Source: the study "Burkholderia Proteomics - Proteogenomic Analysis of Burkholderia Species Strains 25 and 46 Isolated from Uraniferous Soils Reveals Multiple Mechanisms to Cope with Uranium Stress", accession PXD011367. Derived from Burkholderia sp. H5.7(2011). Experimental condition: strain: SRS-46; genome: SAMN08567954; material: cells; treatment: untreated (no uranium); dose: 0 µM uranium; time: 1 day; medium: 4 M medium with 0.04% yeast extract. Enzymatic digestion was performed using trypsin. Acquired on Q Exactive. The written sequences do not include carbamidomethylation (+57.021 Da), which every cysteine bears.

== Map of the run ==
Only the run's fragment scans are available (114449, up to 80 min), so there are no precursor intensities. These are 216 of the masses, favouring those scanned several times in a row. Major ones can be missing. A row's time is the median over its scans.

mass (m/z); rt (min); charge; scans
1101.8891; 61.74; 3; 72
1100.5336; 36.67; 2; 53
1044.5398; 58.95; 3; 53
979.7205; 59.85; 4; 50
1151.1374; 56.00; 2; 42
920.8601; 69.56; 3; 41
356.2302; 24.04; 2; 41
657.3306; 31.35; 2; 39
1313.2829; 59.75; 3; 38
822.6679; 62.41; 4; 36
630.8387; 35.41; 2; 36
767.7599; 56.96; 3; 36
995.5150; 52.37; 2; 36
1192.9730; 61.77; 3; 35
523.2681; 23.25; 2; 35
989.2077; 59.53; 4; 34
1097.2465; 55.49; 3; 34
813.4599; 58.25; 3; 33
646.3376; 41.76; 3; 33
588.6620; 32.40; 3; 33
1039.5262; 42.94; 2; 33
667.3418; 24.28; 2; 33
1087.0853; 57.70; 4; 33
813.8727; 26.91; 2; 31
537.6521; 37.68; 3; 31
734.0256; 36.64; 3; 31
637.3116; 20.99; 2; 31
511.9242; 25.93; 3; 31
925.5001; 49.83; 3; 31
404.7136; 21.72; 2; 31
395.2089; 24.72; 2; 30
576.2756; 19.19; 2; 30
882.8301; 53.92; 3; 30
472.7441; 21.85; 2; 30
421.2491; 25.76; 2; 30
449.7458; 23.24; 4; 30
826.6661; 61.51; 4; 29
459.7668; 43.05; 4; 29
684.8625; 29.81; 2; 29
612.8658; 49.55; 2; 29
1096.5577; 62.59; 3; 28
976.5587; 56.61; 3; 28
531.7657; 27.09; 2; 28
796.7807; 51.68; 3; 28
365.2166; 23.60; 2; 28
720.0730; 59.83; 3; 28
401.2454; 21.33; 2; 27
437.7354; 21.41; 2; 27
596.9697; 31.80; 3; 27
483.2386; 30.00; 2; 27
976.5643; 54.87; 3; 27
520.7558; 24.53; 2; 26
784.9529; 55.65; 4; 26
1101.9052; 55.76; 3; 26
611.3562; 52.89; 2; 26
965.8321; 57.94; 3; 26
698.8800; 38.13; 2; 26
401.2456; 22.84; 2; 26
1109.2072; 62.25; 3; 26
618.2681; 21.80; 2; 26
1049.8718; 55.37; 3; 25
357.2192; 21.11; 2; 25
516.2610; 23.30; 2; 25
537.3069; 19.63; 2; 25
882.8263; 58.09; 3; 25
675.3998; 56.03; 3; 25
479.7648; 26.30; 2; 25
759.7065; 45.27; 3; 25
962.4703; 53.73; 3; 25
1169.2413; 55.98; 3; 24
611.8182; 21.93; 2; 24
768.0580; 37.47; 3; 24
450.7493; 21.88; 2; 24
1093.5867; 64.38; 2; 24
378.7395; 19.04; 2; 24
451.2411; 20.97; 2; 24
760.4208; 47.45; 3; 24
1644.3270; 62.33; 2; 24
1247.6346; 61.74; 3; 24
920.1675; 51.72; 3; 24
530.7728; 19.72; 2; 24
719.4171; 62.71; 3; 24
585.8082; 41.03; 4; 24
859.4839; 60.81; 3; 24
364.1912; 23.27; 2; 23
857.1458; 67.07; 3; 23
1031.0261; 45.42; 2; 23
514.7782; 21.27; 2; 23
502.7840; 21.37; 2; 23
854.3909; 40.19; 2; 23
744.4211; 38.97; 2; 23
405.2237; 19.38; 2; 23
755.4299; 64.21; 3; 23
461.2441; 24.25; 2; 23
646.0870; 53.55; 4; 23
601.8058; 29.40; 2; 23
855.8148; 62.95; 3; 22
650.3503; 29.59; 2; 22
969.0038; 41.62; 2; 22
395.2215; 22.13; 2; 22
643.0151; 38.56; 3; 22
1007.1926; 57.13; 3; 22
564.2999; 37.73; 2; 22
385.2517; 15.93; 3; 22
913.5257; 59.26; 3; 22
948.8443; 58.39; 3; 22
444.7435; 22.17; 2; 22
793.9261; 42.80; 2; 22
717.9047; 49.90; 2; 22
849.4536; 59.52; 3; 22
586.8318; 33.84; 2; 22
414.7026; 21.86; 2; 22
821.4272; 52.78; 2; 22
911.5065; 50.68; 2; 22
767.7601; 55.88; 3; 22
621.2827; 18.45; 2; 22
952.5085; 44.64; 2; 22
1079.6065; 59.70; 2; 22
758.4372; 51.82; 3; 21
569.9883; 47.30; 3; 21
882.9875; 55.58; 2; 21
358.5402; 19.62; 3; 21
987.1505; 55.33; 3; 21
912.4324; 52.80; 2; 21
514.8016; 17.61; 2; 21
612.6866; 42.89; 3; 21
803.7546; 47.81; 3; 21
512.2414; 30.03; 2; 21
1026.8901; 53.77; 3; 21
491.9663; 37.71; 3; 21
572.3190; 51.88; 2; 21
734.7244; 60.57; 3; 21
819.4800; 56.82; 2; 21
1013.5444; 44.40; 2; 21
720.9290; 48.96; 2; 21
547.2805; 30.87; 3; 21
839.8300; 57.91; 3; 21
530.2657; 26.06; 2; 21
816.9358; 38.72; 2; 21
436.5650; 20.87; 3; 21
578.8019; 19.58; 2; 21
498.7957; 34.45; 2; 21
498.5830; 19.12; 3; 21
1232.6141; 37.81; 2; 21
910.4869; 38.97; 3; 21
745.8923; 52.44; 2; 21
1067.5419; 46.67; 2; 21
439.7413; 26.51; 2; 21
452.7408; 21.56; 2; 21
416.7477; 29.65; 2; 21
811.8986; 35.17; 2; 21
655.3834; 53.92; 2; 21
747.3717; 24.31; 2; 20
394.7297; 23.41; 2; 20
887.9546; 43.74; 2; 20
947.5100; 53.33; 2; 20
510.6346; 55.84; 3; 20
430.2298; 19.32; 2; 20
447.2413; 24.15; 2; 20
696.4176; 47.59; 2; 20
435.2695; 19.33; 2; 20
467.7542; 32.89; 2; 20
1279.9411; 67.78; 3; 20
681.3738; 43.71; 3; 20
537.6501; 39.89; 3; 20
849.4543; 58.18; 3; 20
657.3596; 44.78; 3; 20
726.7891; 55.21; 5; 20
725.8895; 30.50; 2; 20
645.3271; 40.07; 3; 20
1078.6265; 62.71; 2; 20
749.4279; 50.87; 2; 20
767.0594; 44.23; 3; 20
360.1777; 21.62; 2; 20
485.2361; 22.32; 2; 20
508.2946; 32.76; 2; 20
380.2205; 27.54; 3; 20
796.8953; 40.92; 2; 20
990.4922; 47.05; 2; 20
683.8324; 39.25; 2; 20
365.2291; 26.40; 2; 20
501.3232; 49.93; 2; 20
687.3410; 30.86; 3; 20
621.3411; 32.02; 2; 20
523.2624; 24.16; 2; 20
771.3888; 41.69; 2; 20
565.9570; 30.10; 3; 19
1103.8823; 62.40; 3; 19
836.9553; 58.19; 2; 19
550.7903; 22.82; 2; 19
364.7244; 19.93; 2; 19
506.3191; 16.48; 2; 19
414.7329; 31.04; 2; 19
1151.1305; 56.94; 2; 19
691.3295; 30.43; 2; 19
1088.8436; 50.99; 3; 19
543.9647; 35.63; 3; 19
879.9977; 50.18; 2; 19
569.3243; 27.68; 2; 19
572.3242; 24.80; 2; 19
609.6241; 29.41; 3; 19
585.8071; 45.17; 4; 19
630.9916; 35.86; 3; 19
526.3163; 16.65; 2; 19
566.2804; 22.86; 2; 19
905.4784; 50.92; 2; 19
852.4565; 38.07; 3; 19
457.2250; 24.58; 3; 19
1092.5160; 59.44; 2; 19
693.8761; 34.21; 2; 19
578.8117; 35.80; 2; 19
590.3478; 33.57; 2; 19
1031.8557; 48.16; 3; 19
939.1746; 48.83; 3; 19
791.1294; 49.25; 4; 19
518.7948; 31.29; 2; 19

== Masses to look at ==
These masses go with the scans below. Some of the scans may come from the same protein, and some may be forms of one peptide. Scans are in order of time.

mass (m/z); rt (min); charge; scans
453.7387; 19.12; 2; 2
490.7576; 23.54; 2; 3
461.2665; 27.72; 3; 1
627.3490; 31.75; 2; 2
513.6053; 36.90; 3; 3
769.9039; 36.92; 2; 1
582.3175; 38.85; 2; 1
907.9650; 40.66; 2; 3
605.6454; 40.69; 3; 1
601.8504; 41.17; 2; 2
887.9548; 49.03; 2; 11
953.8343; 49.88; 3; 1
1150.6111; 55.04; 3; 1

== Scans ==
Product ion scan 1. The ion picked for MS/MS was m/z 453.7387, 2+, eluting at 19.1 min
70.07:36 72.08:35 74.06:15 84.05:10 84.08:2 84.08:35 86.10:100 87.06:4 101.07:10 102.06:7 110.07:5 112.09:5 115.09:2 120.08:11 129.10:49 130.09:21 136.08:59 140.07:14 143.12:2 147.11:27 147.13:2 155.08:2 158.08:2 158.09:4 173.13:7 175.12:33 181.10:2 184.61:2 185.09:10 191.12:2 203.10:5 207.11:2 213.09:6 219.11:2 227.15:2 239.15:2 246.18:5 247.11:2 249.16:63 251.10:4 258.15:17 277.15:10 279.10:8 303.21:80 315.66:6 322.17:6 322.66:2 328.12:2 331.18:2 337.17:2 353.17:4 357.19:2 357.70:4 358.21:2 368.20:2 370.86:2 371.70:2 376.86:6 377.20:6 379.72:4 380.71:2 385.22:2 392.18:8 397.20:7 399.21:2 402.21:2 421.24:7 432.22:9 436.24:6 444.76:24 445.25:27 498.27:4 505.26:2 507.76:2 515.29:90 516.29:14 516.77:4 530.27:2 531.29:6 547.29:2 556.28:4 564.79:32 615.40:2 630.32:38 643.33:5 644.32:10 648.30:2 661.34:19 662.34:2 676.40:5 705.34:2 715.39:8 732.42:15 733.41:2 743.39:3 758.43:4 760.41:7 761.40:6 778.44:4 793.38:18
Best hit: LYDPDKR (confidence 98%)
Explained peaks:
- 70.07: imm. P
- 84.08: imm. K-NH3
- 86.10: imm. L/I
- 112.09: imm. R-NH3
- 136.08: imm. Y
- 158.09: y1-NH3
- 175.12: y1
- 185.09: int DP-CO
- 213.09: int DP
- 249.16: a2
- 251.10: int YD-CO
- 258.15: y4++
- 277.15: b2
- 279.10: int YD
- 303.21: y2
- 315.66: y5++
- 328.12: int DPD
- 392.18: b3
- 397.20: y6++
- 498.27: y4-NH3
- 515.29: y4
- 630.32: y5
- 793.38: y6

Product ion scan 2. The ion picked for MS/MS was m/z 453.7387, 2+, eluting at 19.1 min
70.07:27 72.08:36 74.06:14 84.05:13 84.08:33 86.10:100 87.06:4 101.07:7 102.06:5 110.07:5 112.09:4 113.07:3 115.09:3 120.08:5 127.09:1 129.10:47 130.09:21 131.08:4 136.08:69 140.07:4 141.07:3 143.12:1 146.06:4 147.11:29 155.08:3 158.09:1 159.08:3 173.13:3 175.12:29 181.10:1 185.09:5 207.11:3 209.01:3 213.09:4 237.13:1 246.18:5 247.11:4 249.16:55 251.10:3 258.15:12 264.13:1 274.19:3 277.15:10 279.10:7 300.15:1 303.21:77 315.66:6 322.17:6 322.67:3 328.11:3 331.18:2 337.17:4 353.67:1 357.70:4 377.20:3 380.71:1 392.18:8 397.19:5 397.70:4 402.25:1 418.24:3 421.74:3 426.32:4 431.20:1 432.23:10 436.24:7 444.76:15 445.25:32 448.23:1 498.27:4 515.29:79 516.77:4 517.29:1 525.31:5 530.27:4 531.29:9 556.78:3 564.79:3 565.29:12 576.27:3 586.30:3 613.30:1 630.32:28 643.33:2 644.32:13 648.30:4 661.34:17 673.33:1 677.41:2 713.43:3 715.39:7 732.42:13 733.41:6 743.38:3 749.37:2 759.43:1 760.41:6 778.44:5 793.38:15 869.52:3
The same precursor as scan 1 and at about the same time. Recurring here: that scan's y1, y2, y4, y4++, y5, y5++, y6 and y6++.
Best hit: LYDPDKR (confidence 99%)
Explained peaks:
- 70.07: imm. P
- 84.08: imm. K-NH3
- 86.10: imm. L/I
- 112.09: imm. R-NH3
- 136.08: imm. Y
- 158.09: y1-NH3
- 175.12: y1
- 185.09: int DP-CO
- 213.09: int DP
- 249.16: a2
- 251.10: int YD-CO
- 258.15: y4++
- 277.15: b2
- 279.10: int YD
- 303.21: y2
- 315.66: y5++
- 328.11: int DPD
- 392.18: b3
- 397.19: y6++
- 418.24: y3
- 498.27: y4-NH3
- 515.29: y4
- 613.30: y5-NH3
- 630.32: y5
- 793.38: y6

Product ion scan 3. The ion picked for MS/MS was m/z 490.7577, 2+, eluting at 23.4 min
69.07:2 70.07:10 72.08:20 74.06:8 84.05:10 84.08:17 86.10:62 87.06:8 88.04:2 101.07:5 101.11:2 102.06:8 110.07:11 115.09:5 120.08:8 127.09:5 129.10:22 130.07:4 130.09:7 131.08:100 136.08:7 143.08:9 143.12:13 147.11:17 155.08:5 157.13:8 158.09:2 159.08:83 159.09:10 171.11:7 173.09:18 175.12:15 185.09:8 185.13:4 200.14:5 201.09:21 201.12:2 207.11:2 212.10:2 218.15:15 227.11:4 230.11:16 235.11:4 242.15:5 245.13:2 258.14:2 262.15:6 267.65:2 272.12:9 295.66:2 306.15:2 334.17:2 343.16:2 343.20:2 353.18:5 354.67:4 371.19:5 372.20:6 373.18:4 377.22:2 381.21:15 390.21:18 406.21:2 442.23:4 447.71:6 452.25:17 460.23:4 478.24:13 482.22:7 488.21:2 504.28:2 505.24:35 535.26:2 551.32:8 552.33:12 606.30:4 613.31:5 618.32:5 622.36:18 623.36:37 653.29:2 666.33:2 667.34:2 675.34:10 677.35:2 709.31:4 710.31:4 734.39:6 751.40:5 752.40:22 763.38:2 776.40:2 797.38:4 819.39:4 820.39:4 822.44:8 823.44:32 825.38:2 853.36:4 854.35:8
Best hit: SAAEAVAYAK (confidence 99%)
Explained peaks:
- 72.08: imm. V
- 84.05: imm. E-H2O
- 84.08: imm. K-NH3
- 101.11: imm. K
- 102.06: imm. E
- 129.10: y1-H2O
- 130.09: y1-NH3
- 131.08: a2
- 136.08: imm. Y
- 147.11: y1
- 159.08: b2
- 200.14: y2-H2O
- 201.12: y2-NH3
- 212.10: b3-H2O
- 218.15: y2
- 230.11: b3
- 242.15: int AVA
- 272.12: int AAE
- 306.15: int AYA
- 371.19: int AEAV
- 381.21: y3
- 452.25: y4
- 551.32: y5
- 622.36: y6
- 751.40: y7
- 822.44: y8

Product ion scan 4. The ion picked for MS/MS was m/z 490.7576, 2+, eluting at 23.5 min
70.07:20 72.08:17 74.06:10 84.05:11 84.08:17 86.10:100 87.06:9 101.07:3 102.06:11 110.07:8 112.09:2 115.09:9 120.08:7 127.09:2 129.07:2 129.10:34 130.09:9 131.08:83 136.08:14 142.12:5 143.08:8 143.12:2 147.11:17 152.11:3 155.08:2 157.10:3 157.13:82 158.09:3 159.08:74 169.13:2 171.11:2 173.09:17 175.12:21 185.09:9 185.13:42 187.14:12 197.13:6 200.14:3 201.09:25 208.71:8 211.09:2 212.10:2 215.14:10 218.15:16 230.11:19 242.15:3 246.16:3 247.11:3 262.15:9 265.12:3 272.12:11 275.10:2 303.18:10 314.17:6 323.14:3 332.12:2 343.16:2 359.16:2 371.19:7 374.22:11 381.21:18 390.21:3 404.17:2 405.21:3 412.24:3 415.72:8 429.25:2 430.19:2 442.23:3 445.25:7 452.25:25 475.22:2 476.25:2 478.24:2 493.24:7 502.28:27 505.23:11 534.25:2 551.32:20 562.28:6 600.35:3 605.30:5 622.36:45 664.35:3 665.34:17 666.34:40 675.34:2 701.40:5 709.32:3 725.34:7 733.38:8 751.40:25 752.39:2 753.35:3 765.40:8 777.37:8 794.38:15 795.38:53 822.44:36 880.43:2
Same precursor as scan 3 and at about the same time. Shared peaks include that scan's y1, y2, y3, y4, y5, y6, y7 and y8.
Best hit: SAAEAVAYAK (confidence 99%)
Explained peaks:
- 72.08: imm. V
- 84.05: imm. E-H2O
- 84.08: imm. K-NH3
- 102.06: imm. E
- 129.10: y1-H2O
- 130.09: y1-NH3
- 131.08: a2
- 136.08: imm. Y
- 147.11: y1
- 159.08: b2
- 200.14: y2-H2O
- 212.10: b3-H2O
- 218.15: y2
- 230.11: b3
- 242.15: int AVA
- 272.12: int AAE
- 343.16: int AAEA
- 359.16: b4
- 371.19: int AEAV
- 381.21: y3
- 405.21: int AVAY
- 430.19: b5
- 452.25: y4
- 551.32: y5
- 622.36: y6
- 751.40: y7
- 822.44: y8
Likely co-fragmented peptide: AIEYGAAGAR, 2+, precursor 489.75. Ions: y1 175.12, b2 185.13, y2 246.16, y3 303.18, b3 314.17, y4 374.22, y5 445.25, y6 502.28, y7 665.34, y8 794.38

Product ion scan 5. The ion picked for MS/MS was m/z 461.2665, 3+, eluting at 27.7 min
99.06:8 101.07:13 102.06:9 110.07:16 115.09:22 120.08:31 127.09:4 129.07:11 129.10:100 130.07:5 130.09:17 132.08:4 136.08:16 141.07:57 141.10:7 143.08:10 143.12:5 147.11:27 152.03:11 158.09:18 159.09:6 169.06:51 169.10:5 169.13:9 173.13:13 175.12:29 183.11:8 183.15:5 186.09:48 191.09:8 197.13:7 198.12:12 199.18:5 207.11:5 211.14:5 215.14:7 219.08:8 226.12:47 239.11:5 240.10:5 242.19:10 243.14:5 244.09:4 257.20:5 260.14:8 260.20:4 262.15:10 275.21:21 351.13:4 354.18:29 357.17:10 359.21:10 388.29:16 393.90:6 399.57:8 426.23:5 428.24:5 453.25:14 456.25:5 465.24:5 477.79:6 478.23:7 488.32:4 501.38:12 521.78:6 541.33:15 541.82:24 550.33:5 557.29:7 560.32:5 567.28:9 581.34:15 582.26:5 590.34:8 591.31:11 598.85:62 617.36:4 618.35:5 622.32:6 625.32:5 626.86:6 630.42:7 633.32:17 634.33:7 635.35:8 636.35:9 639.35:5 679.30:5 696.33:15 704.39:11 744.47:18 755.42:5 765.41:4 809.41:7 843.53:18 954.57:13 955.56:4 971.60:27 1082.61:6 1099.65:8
Best hit: ANPQQVNELLKK (confidence 99%)
Explained peaks:
- 101.07: imm. Q
- 102.06: imm. E
- 129.10: y1-H2O
- 130.09: y1-NH3
- 147.11: y1
- 158.09: a2
- 169.06: b2-NH3
- 186.09: b2
- 257.20: y2-H2O
- 275.21: y2
- 354.18: int PQQ
- 357.17: int NEL
- 388.29: y3
- 399.57: y10+++
- 453.25: int PQQV
- 456.25: int VNEL
- 477.79: y8-NH3++
- 501.38: y4
- 541.33: y9-H2O++
- 541.82: y9-NH3++
- 550.33: y9++
- 590.34: y10-NH3++
- 598.85: y10++
- 630.42: y5
- 696.33: int PQQVNE
- 744.47: y6
- 843.53: y7
- 954.57: y8-NH3
- 971.60: y8
- 1082.61: y9-NH3
- 1099.65: y9

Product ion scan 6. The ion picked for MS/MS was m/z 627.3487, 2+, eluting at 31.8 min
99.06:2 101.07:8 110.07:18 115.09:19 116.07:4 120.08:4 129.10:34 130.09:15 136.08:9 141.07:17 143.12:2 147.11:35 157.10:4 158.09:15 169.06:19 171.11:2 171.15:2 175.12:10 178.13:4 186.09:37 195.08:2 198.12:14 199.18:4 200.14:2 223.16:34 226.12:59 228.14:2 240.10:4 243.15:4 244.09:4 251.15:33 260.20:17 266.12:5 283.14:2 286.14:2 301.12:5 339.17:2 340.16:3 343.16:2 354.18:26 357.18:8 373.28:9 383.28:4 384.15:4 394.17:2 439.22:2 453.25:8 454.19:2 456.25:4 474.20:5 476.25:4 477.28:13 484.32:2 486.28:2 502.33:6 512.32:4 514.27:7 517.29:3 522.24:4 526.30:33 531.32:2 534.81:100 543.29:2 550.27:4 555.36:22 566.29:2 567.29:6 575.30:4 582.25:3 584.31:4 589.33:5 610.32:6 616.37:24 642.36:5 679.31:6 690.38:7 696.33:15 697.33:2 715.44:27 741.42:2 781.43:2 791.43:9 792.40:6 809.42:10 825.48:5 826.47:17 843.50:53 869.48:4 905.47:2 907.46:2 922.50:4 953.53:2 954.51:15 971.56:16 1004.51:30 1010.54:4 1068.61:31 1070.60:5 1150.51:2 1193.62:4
Relative to scan 5, this peptide measures about 128.09 Da lighter. Shared peaks include that scan's b2 and y1. Moved by the same mass: scan 5's y3 to 260.20 (y2 here), y4 to 373.28 (y3 here), y5 to 502.33 (y4 here), y6 to 616.37 (y5 here), y7 to 715.44 (y6 here).
Best hit: ANPQQVNELLK (confidence 99%)
Explained peaks:
- 101.07: imm. Q
- 129.10: y1-H2O
- 130.09: y1-NH3
- 147.11: y1
- 158.09: a2
- 169.06: b2-NH3
- 186.09: b2
- 198.12: int PQ-CO
- 200.14: int QV-CO
- 226.12: int PQ
- 228.14: int QV
- 244.09: int NE
- 260.20: y2
- 266.12: b3-NH3
- 283.14: b3
- 339.17: int NEL-H2O
- 340.16: int NPQ
- 343.16: int VNE
- 354.18: int PQQ
- 357.18: int NEL
- 373.28: y3
- 394.17: b4-NH3
- 456.25: int VNEL
- 477.28: y8-H2O++
- 486.28: y8++
- 502.33: y4
- 522.24: b5-NH3
- 526.30: y9-NH3++
- 534.81: y9++
- 567.29: int PQQVN
- 616.37: y5
- 696.33: int PQQVNE
- 715.44: y6
- 825.48: y7-H2O
- 826.47: y7-NH3
- 843.50: y7
- 971.56: y8
- 1068.61: y9
Likely co-fragmented peptide: NADYTTIVSDR, 2+, precursor 627.80. Ions: y1 175.12, b3 301.12, y4 476.25, y5 589.33, y6 690.38, y7 791.43

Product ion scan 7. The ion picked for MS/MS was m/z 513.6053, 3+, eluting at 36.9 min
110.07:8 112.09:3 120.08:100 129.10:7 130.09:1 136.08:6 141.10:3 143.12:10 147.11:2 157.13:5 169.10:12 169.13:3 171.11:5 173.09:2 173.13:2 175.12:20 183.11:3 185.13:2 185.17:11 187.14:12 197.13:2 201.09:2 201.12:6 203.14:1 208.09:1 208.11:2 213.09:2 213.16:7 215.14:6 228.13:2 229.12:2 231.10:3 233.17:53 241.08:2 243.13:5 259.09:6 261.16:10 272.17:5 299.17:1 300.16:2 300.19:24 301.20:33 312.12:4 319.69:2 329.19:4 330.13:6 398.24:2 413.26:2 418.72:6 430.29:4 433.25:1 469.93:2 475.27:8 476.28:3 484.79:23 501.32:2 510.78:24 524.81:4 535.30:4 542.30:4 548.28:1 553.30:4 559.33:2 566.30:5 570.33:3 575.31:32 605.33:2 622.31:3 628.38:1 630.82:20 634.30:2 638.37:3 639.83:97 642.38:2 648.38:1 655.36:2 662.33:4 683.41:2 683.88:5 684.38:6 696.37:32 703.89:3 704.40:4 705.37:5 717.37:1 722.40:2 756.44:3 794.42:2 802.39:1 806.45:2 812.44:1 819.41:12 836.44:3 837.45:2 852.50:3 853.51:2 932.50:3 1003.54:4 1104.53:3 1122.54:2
Best hit: FLEEAINYEVRR (confidence 99%)
Explained peaks:
- 112.09: imm. R-NH3
- 120.08: imm. F
- 136.08: imm. Y
- 157.13: int AI-CO
- 173.09: int EA-CO
- 175.12: y1
- 185.13: int AI
- 201.09: int EA
- 201.12: int EV-CO
- 215.14: int LE-CO
- 228.13: int IN
- 229.12: int EV
- 231.10: int EE-CO
- 233.17: a2
- 241.08: int EE-H2O
- 243.13: int LE
- 259.09: int EE
- 261.16: b2
- 299.17: int AIN
- 312.12: int EEA-H2O
- 330.13: int EEA
- 413.26: y3-NH3
- 418.72: y6++
- 430.29: y3
- 475.27: y7++
- 510.78: y8++
- 542.30: y4-NH3
- 548.28: int YEVR
- 559.33: y4
- 566.30: y9-H2O++
- 575.31: y9++
- 630.82: y10-H2O++
- 639.83: y10++
- 696.37: y11++
- 705.37: y5-NH3
- 722.40: y5
- 819.41: y6-NH3
- 836.44: y6
- 932.50: y7-NH3
- 1003.54: y8-NH3
Likely co-fragmented peptide: QHGDPVVASIFVNR, 3+, precursor 513.61. Ions: y4 535.30, b6 634.30, y5 648.38, y7 806.45

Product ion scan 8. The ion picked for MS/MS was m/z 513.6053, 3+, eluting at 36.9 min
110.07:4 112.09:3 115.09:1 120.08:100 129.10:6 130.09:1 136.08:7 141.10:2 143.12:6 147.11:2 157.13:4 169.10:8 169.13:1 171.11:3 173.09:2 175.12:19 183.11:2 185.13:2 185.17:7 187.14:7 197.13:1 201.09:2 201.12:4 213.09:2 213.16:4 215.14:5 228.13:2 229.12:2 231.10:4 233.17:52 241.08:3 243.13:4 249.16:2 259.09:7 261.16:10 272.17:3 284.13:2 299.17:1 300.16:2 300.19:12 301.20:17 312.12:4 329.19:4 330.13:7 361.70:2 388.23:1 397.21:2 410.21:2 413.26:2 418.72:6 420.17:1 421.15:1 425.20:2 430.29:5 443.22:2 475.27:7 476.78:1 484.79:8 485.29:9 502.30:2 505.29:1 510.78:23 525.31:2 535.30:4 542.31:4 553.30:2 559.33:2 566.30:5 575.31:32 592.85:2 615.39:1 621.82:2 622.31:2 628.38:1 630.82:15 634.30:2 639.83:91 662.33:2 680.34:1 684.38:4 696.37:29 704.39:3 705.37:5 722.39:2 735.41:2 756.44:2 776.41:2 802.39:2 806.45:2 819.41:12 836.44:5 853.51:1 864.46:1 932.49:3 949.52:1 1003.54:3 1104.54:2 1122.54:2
The same precursor as scan 7 and at about the same time. Recurring here: that scan's y5, y6, y6++, y7++, y8++, y9++, y10++ and y11++.
Best hit: FLEEAINYEVRR (confidence 99%)
Explained peaks:
- 112.09: imm. R-NH3
- 120.08: imm. F
- 136.08: imm. Y
- 157.13: int AI-CO
- 173.09: int EA-CO
- 175.12: y1
- 185.13: int AI
- 201.09: int EA
- 201.12: int EV-CO
- 215.14: int LE-CO
- 228.13: int IN
- 229.12: int EV
- 231.10: int EE-CO
- 233.17: a2
- 241.08: int EE-H2O
- 243.13: int LE
- 259.09: int EE
- 261.16: b2
- 299.17: int AIN
- 312.12: int EEA-H2O
- 330.13: int EEA
- 361.70: y5++
- 410.21: y6-NH3++
- 413.26: y3-NH3
- 418.72: y6++
- 430.29: y3
- 443.22: int LEEA
- 475.27: y7++
- 510.78: y8++
- 542.31: y4-NH3
- 559.33: y4
- 566.30: y9-H2O++
- 575.31: y9++
- 630.82: y10-H2O++
- 639.83: y10++
- 696.37: y11++
- 705.37: y5-NH3
- 722.39: y5
- 819.41: y6-NH3
- 836.44: y6
- 932.49: y7-NH3
- 949.52: y7
- 1003.54: y8-NH3
Likely co-fragmented peptide: QHGDPVVASIFVNR, 3+, precursor 513.61. Ions: y3 388.23, b6 634.30, y6 735.41, y7 806.45

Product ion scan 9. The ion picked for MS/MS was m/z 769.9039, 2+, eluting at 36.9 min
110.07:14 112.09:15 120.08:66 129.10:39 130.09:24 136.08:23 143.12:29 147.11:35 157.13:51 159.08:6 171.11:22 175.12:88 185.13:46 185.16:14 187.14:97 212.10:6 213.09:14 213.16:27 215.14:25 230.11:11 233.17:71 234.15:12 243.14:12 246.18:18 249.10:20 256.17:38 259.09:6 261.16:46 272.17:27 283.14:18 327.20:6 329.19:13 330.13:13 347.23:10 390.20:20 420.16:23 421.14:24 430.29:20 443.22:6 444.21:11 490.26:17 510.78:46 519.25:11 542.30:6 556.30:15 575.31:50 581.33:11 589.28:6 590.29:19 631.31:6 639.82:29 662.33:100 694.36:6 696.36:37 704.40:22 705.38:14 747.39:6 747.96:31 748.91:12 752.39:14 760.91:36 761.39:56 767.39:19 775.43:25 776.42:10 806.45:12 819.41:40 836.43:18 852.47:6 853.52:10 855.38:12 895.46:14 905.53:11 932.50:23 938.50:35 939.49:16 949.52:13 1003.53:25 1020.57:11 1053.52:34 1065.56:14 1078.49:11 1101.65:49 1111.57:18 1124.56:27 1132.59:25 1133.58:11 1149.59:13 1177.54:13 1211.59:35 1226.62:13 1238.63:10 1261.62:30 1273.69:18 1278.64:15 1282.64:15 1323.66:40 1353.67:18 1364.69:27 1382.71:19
The same neutral mass as scan 7, in a different charge state and at about the same time. Shared peaks include scan 7's b2, y1, y3, y6, y8++, y9++, y10++ and y11++.
Best hit: FLEEAINYEVRR (confidence 99%)
Explained peaks:
- 112.09: imm. R-NH3
- 120.08: imm. F
- 136.08: imm. Y
- 175.12: y1
- 233.17: a2
- 261.16: b2
- 330.13: int EEA
- 390.20: b3
- 430.29: y3
- 443.22: int LEEA
- 510.78: y8++
- 519.25: b4
- 542.30: y4-NH3
- 575.31: y9++
- 590.29: b5
- 631.31: y10-NH3++
- 639.82: y10++
- 696.36: y11++
- 760.91: parent-H2O++
- 761.39: parent-NH3++
- 819.41: y6-NH3
- 836.43: y6
- 932.50: y7-NH3
- 949.52: y7
- 1003.53: y8-NH3
- 1020.57: y8
- 1132.59: y9-NH3
- 1149.59: y9
- 1261.62: y10-NH3
- 1278.64: y10
- 1364.69: b11

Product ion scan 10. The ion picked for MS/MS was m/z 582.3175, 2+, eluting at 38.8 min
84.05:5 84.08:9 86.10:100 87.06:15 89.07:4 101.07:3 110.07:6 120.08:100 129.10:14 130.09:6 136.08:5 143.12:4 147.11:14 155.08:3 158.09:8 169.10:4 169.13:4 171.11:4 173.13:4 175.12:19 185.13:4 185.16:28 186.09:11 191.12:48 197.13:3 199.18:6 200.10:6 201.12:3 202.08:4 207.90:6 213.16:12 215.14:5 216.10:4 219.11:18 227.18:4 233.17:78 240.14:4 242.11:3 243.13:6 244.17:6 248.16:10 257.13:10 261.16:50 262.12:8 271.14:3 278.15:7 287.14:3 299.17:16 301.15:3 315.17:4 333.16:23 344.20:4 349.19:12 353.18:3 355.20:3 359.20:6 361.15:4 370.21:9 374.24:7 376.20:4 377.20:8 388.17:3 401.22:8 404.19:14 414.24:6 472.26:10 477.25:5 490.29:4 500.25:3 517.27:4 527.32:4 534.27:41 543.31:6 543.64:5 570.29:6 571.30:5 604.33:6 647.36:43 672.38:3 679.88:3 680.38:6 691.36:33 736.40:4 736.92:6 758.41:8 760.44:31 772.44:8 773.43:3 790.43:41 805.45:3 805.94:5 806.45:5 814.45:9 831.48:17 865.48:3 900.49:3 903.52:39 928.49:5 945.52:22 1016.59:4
Best hit: AFNALIGQAMK (confidence 99%)
Explained peaks:
- 84.05: imm. Q-NH3
- 84.08: imm. K-NH3
- 86.10: imm. L/I
- 87.06: imm. N
- 101.07: imm. Q
- 120.08: imm. F
- 129.10: y1-H2O
- 130.09: y1-NH3
- 143.12: int IG-CO
- 147.11: y1
- 158.09: int NA-CO
- 171.11: int IG
- 185.13: int AL
- 186.09: int NA
- 191.12: a2
- 199.18: int LI-CO
- 200.10: int QA
- 219.11: b2
- 227.18: int LI
- 257.13: int GQA
- 262.12: int FN
- 278.15: y2
- 299.17: int NAL
- 333.16: b3
- 349.19: y3
- 370.21: int IGQA
- 376.20: a4
- 388.17: int GQAM
- 404.19: b4
- 477.25: y4
- 500.25: b5-NH3
- 534.27: y5
- 647.36: y6
- 760.44: y7
- 814.45: y8-NH3
- 831.48: y8
- 928.49: y9-NH3
- 945.52: y9
Likely co-fragmented peptide: FLIVSNIETK, 2+, precursor 582.34. Ions: y2 248.16, b2 261.16, b3 374.24, y3 377.20, y4 490.29, y5 604.33, y6 691.36, y7 790.43, y8 903.52, y9 1016.59

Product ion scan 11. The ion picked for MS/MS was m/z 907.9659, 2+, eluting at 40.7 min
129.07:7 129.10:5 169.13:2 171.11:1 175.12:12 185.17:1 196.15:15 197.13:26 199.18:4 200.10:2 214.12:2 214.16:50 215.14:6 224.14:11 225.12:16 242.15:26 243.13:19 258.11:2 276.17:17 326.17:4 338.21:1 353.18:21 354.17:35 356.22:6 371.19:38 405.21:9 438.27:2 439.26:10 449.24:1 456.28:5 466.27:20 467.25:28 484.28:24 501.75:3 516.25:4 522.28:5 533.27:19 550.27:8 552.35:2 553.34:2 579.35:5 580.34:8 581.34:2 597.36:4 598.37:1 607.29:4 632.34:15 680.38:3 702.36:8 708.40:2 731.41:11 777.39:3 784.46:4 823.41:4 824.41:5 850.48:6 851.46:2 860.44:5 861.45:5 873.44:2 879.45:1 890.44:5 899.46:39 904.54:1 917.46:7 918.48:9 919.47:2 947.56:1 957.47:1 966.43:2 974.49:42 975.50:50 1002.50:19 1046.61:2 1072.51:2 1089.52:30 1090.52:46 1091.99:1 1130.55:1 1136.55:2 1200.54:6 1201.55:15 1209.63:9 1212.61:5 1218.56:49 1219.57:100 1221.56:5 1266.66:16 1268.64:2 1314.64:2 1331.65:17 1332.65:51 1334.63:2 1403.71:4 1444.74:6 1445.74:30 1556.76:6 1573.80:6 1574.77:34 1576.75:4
Best hit: QIELIEDGGEVVQETR (confidence 99%)
Explained peaks:
- 175.12: y1
- 214.16: a2
- 215.14: int IE-CO
- 224.14: b2-H2O
- 225.12: b2-NH3
- 242.15: b2
- 243.13: int IE
- 258.11: int QE
- 276.17: y2
- 338.21: int IEL-H2O
- 353.18: b3-H2O
- 354.17: b3-NH3
- 356.22: int IEL
- 371.19: b3
- 405.21: y3
- 456.28: a4
- 466.27: b4-H2O
- 467.25: b4-NH3
- 484.28: b4
- 516.25: y4-NH3
- 533.27: y4
- 579.35: b5-H2O
- 597.36: b5
- 632.34: y5
- 708.40: b6-H2O
- 731.41: y6
- 860.44: y7
- 861.45: y7 iso1
- 957.47: y9-NH3
- 974.49: y9
- 975.50: y9 iso1
- 1089.52: y10
- 1200.54: y11-H2O
- 1218.56: y11
- 1331.65: y12
- 1444.74: y13
- 1556.76: y14-NH3

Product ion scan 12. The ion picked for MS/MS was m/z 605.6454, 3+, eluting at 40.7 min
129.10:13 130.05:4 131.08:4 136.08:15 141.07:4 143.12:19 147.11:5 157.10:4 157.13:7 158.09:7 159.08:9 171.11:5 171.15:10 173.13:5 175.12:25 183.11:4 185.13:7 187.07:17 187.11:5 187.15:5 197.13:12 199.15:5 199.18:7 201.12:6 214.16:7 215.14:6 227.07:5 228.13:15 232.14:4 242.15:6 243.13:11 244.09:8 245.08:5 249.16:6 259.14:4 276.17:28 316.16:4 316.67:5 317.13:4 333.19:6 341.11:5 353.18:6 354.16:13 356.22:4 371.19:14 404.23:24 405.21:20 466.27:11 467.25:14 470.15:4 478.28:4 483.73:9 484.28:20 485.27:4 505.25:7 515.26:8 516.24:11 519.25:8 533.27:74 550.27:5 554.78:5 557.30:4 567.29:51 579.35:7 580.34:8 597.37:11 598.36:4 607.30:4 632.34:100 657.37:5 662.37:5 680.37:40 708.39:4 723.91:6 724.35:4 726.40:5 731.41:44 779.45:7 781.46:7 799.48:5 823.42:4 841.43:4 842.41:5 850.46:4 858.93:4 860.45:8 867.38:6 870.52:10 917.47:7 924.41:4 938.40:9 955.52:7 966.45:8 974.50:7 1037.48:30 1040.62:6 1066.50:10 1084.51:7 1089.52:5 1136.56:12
The same neutral mass as scan 11, at another charge and at about the same time. The peaks in common include that scan's y2, y3, y4, y5, y6, y7, y9 and y10.
Best hit: QIELIEDGGEVVQETR (confidence 99%)
Explained peaks:
- 158.09: y1-NH3
- 159.08: int GE-CO
- 171.15: int VV-CO
- 175.12: y1
- 187.07: int GE
- 199.15: int VV
- 214.16: a2
- 215.14: int IE-CO
- 227.07: int ED-H2O
- 228.13: int VQ
- 242.15: b2
- 243.13: int IE
- 244.09: int GGE
- 245.08: int ED
- 259.14: y2-NH3
- 276.17: y2
- 316.67: y5++
- 353.18: b3-H2O
- 354.16: b3-NH3
- 356.22: int IEL
- 371.19: b3
- 405.21: y3
- 466.27: b4-H2O
- 467.25: b4-NH3
- 484.28: b4
- 515.26: y4-H2O
- 516.24: y4-NH3
- 533.27: y4
- 579.35: b5-H2O
- 580.34: b5-NH3
- 597.37: b5
- 632.34: y5
- 708.39: b6-H2O
- 726.40: b6
- 731.41: y6
- 823.42: b7-H2O
- 841.43: b7
- 860.45: y7
- 917.47: y8
- 974.50: y9
- 1066.50: b10-H2O
- 1084.51: b10
- 1089.52: y10

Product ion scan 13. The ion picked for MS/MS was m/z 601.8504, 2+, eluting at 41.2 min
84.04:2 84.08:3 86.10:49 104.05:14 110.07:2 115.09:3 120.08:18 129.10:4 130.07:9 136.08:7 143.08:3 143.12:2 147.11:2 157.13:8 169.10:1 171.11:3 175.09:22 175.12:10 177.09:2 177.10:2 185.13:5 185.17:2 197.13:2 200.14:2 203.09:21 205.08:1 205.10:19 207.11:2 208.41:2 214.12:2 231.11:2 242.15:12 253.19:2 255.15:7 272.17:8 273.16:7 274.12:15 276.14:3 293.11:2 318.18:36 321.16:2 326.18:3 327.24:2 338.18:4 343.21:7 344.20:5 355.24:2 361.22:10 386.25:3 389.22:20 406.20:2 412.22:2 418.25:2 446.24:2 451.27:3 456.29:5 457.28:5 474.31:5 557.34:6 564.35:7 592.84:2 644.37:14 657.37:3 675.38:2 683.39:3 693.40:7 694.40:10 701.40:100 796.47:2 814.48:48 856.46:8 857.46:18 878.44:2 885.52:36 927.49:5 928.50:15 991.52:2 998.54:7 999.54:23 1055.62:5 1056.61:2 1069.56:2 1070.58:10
Best hit: FGLAIGSTIAPR (confidence 99%)
Explained peaks:
- 86.10: imm. L/I
- 120.08: imm. F
- 143.12: int GL-CO
- 157.13: int LA-CO
- 169.10: int AP
- 171.11: int GL
- 175.12: y1
- 177.10: a2
- 185.13: int LA
- 205.10: b2
- 242.15: int GLA
- 255.15: y2-NH3
- 272.17: y2
- 318.18: b3
- 326.18: y3-NH3
- 343.21: y3
- 355.24: int GLAI
- 361.22: a4
- 389.22: b4
- 456.29: y4
- 557.34: y5
- 592.84: parent-H2O++
- 644.37: y6
- 683.39: y7-H2O
- 701.40: y7
- 796.47: y8-H2O
- 814.48: y8
- 885.52: y9
- 1055.62: y11
Likely co-fragmented peptide: MAAAYELLYR, 2+, precursor 600.81. Ions: b2 203.09, b3 274.12, y2 338.18, y3 451.27, y4 564.35, y5 693.40, y6 856.46, y7 927.49, y9 1069.56

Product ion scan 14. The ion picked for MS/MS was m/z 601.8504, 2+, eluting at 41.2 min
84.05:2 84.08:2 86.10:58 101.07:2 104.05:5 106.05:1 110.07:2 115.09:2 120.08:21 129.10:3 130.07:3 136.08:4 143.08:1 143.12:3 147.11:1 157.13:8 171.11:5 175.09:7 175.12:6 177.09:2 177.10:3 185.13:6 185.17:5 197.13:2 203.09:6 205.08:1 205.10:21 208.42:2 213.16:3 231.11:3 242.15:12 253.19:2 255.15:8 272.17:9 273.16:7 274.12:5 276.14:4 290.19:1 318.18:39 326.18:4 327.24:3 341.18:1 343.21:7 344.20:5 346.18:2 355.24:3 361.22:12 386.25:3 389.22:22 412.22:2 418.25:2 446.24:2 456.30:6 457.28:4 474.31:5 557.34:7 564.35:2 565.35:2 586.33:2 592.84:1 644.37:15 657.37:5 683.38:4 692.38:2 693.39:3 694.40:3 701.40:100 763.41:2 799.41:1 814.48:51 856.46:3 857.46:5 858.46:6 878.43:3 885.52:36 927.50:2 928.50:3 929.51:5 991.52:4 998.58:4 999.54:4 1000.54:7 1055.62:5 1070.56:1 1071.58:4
The same precursor as scan 13 and at about the same time. Recurring here: scan 13's y3, y4, y5, y6, y7, y8, y9 and y11.
Best hit: FGLAIGSTIAPR (confidence 99%)
Explained peaks:
- 86.10: imm. L/I
- 120.08: imm. F
- 143.12: int GL-CO
- 157.13: int LA-CO
- 171.11: int GL
- 175.12: y1
- 177.10: a2
- 185.13: int LA
- 205.10: b2
- 242.15: int GLA
- 255.15: y2-NH3
- 272.17: y2
- 290.19: a3
- 318.18: b3
- 326.18: y3-NH3
- 343.21: y3
- 355.24: int GLAI
- 361.22: a4
- 389.22: b4
- 456.30: y4
- 557.34: y5
- 644.37: y6
- 683.38: y7-H2O
- 701.40: y7
- 814.48: y8
- 885.52: y9
- 1055.62: y11
Likely co-fragmented peptide: MAAAYELLYR, 2+, precursor 600.81. Ions: b2 203.09, b3 274.12, y4 564.35, y6 856.46, y7 927.50

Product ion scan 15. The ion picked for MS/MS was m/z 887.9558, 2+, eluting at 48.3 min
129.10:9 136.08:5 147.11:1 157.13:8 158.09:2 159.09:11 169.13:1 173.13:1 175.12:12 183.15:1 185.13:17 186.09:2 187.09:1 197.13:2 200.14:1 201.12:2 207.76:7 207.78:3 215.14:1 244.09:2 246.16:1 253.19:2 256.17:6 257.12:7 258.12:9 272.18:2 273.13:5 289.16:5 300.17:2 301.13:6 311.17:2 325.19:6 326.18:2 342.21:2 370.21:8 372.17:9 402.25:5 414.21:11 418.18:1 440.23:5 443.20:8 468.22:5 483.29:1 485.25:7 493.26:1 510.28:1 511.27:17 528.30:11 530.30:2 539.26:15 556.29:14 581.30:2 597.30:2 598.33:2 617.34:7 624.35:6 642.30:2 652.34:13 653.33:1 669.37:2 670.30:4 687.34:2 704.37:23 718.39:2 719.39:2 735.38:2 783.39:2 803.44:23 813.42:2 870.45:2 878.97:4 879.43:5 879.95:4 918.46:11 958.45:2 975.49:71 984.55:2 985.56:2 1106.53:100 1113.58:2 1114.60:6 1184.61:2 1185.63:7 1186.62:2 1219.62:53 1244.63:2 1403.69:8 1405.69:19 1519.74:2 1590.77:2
Best hit: IAANWLMGDVSSQLNR (confidence 99%)
Explained peaks:
- 157.13: a2
- 158.09: y1-NH3
- 159.09: imm. W
- 175.12: y1
- 185.13: b2
- 186.09: int AN
- 256.17: b3
- 257.12: int AAN
- 272.18: int WL-CO
- 273.13: int NW-CO
- 289.16: y2
- 300.17: int WL
- 301.13: int NW
- 342.21: a4
- 370.21: b4
- 372.17: int ANW
- 402.25: y3
- 414.21: int NWL
- 443.20: int AANW
- 485.25: int ANWL
- 528.30: a5
- 530.30: y4
- 539.26: b5-NH3
- 556.29: b5
- 617.34: y5
- 652.34: b6-NH3
- 669.37: b6
- 687.34: y6-NH3
- 704.37: y6
- 783.39: b7-NH3
- 803.44: y7
- 879.43: parent-NH3++
- 918.46: y8
- 958.45: y9-NH3
- 975.49: y9
- 1106.53: y10
- 1219.62: y11
- 1405.69: y12
- 1519.74: y13
- 1590.77: y14

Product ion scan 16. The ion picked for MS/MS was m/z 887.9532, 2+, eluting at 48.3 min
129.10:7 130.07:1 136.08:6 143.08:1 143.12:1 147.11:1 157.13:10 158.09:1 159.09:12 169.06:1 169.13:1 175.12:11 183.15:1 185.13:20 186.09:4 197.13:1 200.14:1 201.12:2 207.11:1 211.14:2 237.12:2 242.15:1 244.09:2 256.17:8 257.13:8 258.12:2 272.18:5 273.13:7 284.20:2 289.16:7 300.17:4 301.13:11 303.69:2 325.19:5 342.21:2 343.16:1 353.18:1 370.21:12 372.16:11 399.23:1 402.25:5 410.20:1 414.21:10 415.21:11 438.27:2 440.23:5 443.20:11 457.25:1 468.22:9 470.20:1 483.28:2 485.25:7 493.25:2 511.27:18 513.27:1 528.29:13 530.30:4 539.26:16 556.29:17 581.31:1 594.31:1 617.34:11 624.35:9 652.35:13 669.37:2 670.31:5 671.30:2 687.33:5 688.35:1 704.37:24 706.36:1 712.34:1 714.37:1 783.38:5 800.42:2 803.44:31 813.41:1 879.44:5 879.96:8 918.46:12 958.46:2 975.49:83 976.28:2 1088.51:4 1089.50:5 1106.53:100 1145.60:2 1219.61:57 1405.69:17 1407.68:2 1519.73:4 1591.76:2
Same precursor as scan 15 and at about the same time. Recurring here: that scan's y6, y7, y8, y9, y10, y11, y12 and y13.
Best hit: IAANWLMGDVSSQLNR (confidence 99%)
Explained peaks:
- 143.08: int AA
- 157.13: a2
- 158.09: y1-NH3
- 159.09: imm. W
- 175.12: y1
- 185.13: b2
- 186.09: int AN
- 242.15: int QL
- 256.17: b3
- 257.13: int AAN
- 272.18: int WL-CO
- 273.13: int NW-CO
- 289.16: y2
- 300.17: int WL
- 301.13: int NW
- 342.21: a4
- 370.21: b4
- 372.16: int ANW
- 402.25: y3
- 414.21: int NWL
- 443.20: int AANW
- 485.25: int ANWL
- 528.29: a5
- 530.30: y4
- 539.26: b5-NH3
- 556.29: b5
- 617.34: y5
- 652.35: b6-NH3
- 669.37: b6
- 704.37: y6
- 783.38: b7-NH3
- 800.42: b7
- 803.44: y7
- 879.44: parent-NH3++
- 918.46: y8
- 958.46: y9-NH3
- 975.49: y9
- 1088.51: y10-H2O
- 1089.50: y10-NH3
- 1106.53: y10
- 1219.61: y11
- 1405.69: y12
- 1519.73: y13

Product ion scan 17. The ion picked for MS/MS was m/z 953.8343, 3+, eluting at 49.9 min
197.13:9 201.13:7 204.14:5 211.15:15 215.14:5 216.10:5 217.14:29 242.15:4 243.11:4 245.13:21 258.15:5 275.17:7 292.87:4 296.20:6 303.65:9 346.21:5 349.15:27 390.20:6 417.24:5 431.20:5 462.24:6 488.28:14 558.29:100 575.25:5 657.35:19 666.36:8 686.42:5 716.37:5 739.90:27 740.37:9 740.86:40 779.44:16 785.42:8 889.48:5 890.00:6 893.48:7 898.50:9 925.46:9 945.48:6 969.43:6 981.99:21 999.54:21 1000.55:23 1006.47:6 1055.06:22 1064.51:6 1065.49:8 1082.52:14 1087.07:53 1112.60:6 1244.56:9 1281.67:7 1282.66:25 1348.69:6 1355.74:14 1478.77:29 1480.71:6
Best hit: GYQISQYEIPVVQGGQITIQVPANEK (confidence 90%)
Explained peaks:
- 243.11: int QGG
- 258.15: y2-H2O
- 296.20: int PVV
- 349.15: b3
- 390.20: y3
- 462.24: b4
- 558.29: y5
- 657.35: y6
- 785.42: y7
- 889.48: y17++
- 898.50: y8
- 969.43: b8
- 999.54: y9
- 1000.55: y9 iso1
- 1064.51: b9-H2O
- 1065.49: b9-NH3
- 1082.52: b9
Likely co-fragmented peptide: MLADSGLPIISADSM[+15.9949]EEAAQKVVAAAAGK, 3+, precursor 954.16. Ions: y2 204.14, b2 245.13, y3 275.17, y4 346.21, y5 417.24, b4 431.20, y6 488.28, b6 575.25, y8 686.42

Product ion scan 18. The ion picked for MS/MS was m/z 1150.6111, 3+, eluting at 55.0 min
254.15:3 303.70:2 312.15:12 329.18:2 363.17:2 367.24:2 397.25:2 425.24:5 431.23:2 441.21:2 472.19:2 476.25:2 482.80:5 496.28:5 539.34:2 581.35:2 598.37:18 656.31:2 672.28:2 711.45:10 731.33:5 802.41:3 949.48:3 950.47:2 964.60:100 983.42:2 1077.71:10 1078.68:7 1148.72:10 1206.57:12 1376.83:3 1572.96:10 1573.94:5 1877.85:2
Best hit: IFSGAPTQFGAEPNTQACPVDLALPGVLPVLNR (confidence 90%)
Explained peaks:
- 254.15: int PGV
- 312.15: int PVD
- 363.17: int FSGA
- 367.24: int LPGV
- 397.25: y7-NH3++
- 425.24: int PVDL
- 441.21: int PNTQ
- 472.19: int CPVD
- 476.25: b5
- 482.80: y9++
- 496.28: int PVDLA
- 539.34: y10++
- 581.35: y5-NH3
- 598.37: y5
- 672.28: int PNTQAC
- 711.45: y6
- 802.41: b8
- 949.48: b9
- 964.60: y9
- 1148.72: y11
- 1206.57: b12
- 1376.83: y13
- 1572.96: y15
- 1877.85: b18

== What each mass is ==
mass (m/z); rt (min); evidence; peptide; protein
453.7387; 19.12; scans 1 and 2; LYDPDKR; gatB
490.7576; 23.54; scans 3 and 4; SAAEAVAYAK; gatB
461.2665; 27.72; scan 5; ANPQQVNELLKK; gatB
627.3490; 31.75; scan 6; ANPQQVNELLK; gatB
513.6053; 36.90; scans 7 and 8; FLEEAINYEVRR; gatB
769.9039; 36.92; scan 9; FLEEAINYEVRR; gatB
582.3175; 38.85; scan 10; AFNALIGQAMK; gatB
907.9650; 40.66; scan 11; QIELIEDGGEVVQETR; gatB
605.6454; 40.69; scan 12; QIELIEDGGEVVQETR; gatB
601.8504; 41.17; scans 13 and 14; FGLAIGSTIAPR; gatB
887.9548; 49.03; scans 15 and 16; IAANWLMGDVSSQLNR; gatB
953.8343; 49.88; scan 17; GYQISQYEIPVVQGGQITIQVPANEK; gatB
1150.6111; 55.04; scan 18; IFSGAPTQFGAEPNTQACPVDLALPGVLPVLNR; gatB

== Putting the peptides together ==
- Scans 1, 2, 3, 4, 5, 6, 7, 8, 9, 10, 11, 12, 13, 14, 15, 16, 17 and 18: 11 peptides of Aspartyl/glutamyl-tRNA(Asn/Gln) amidotransferase subunit B (gatB, A0A2S8J537, Burkholderia cepacia). These scans cover residues 22-54, 63-74, 90-115, 170-179, 230-264, 352-367, 460-470 and 476-487 of its 490 residues.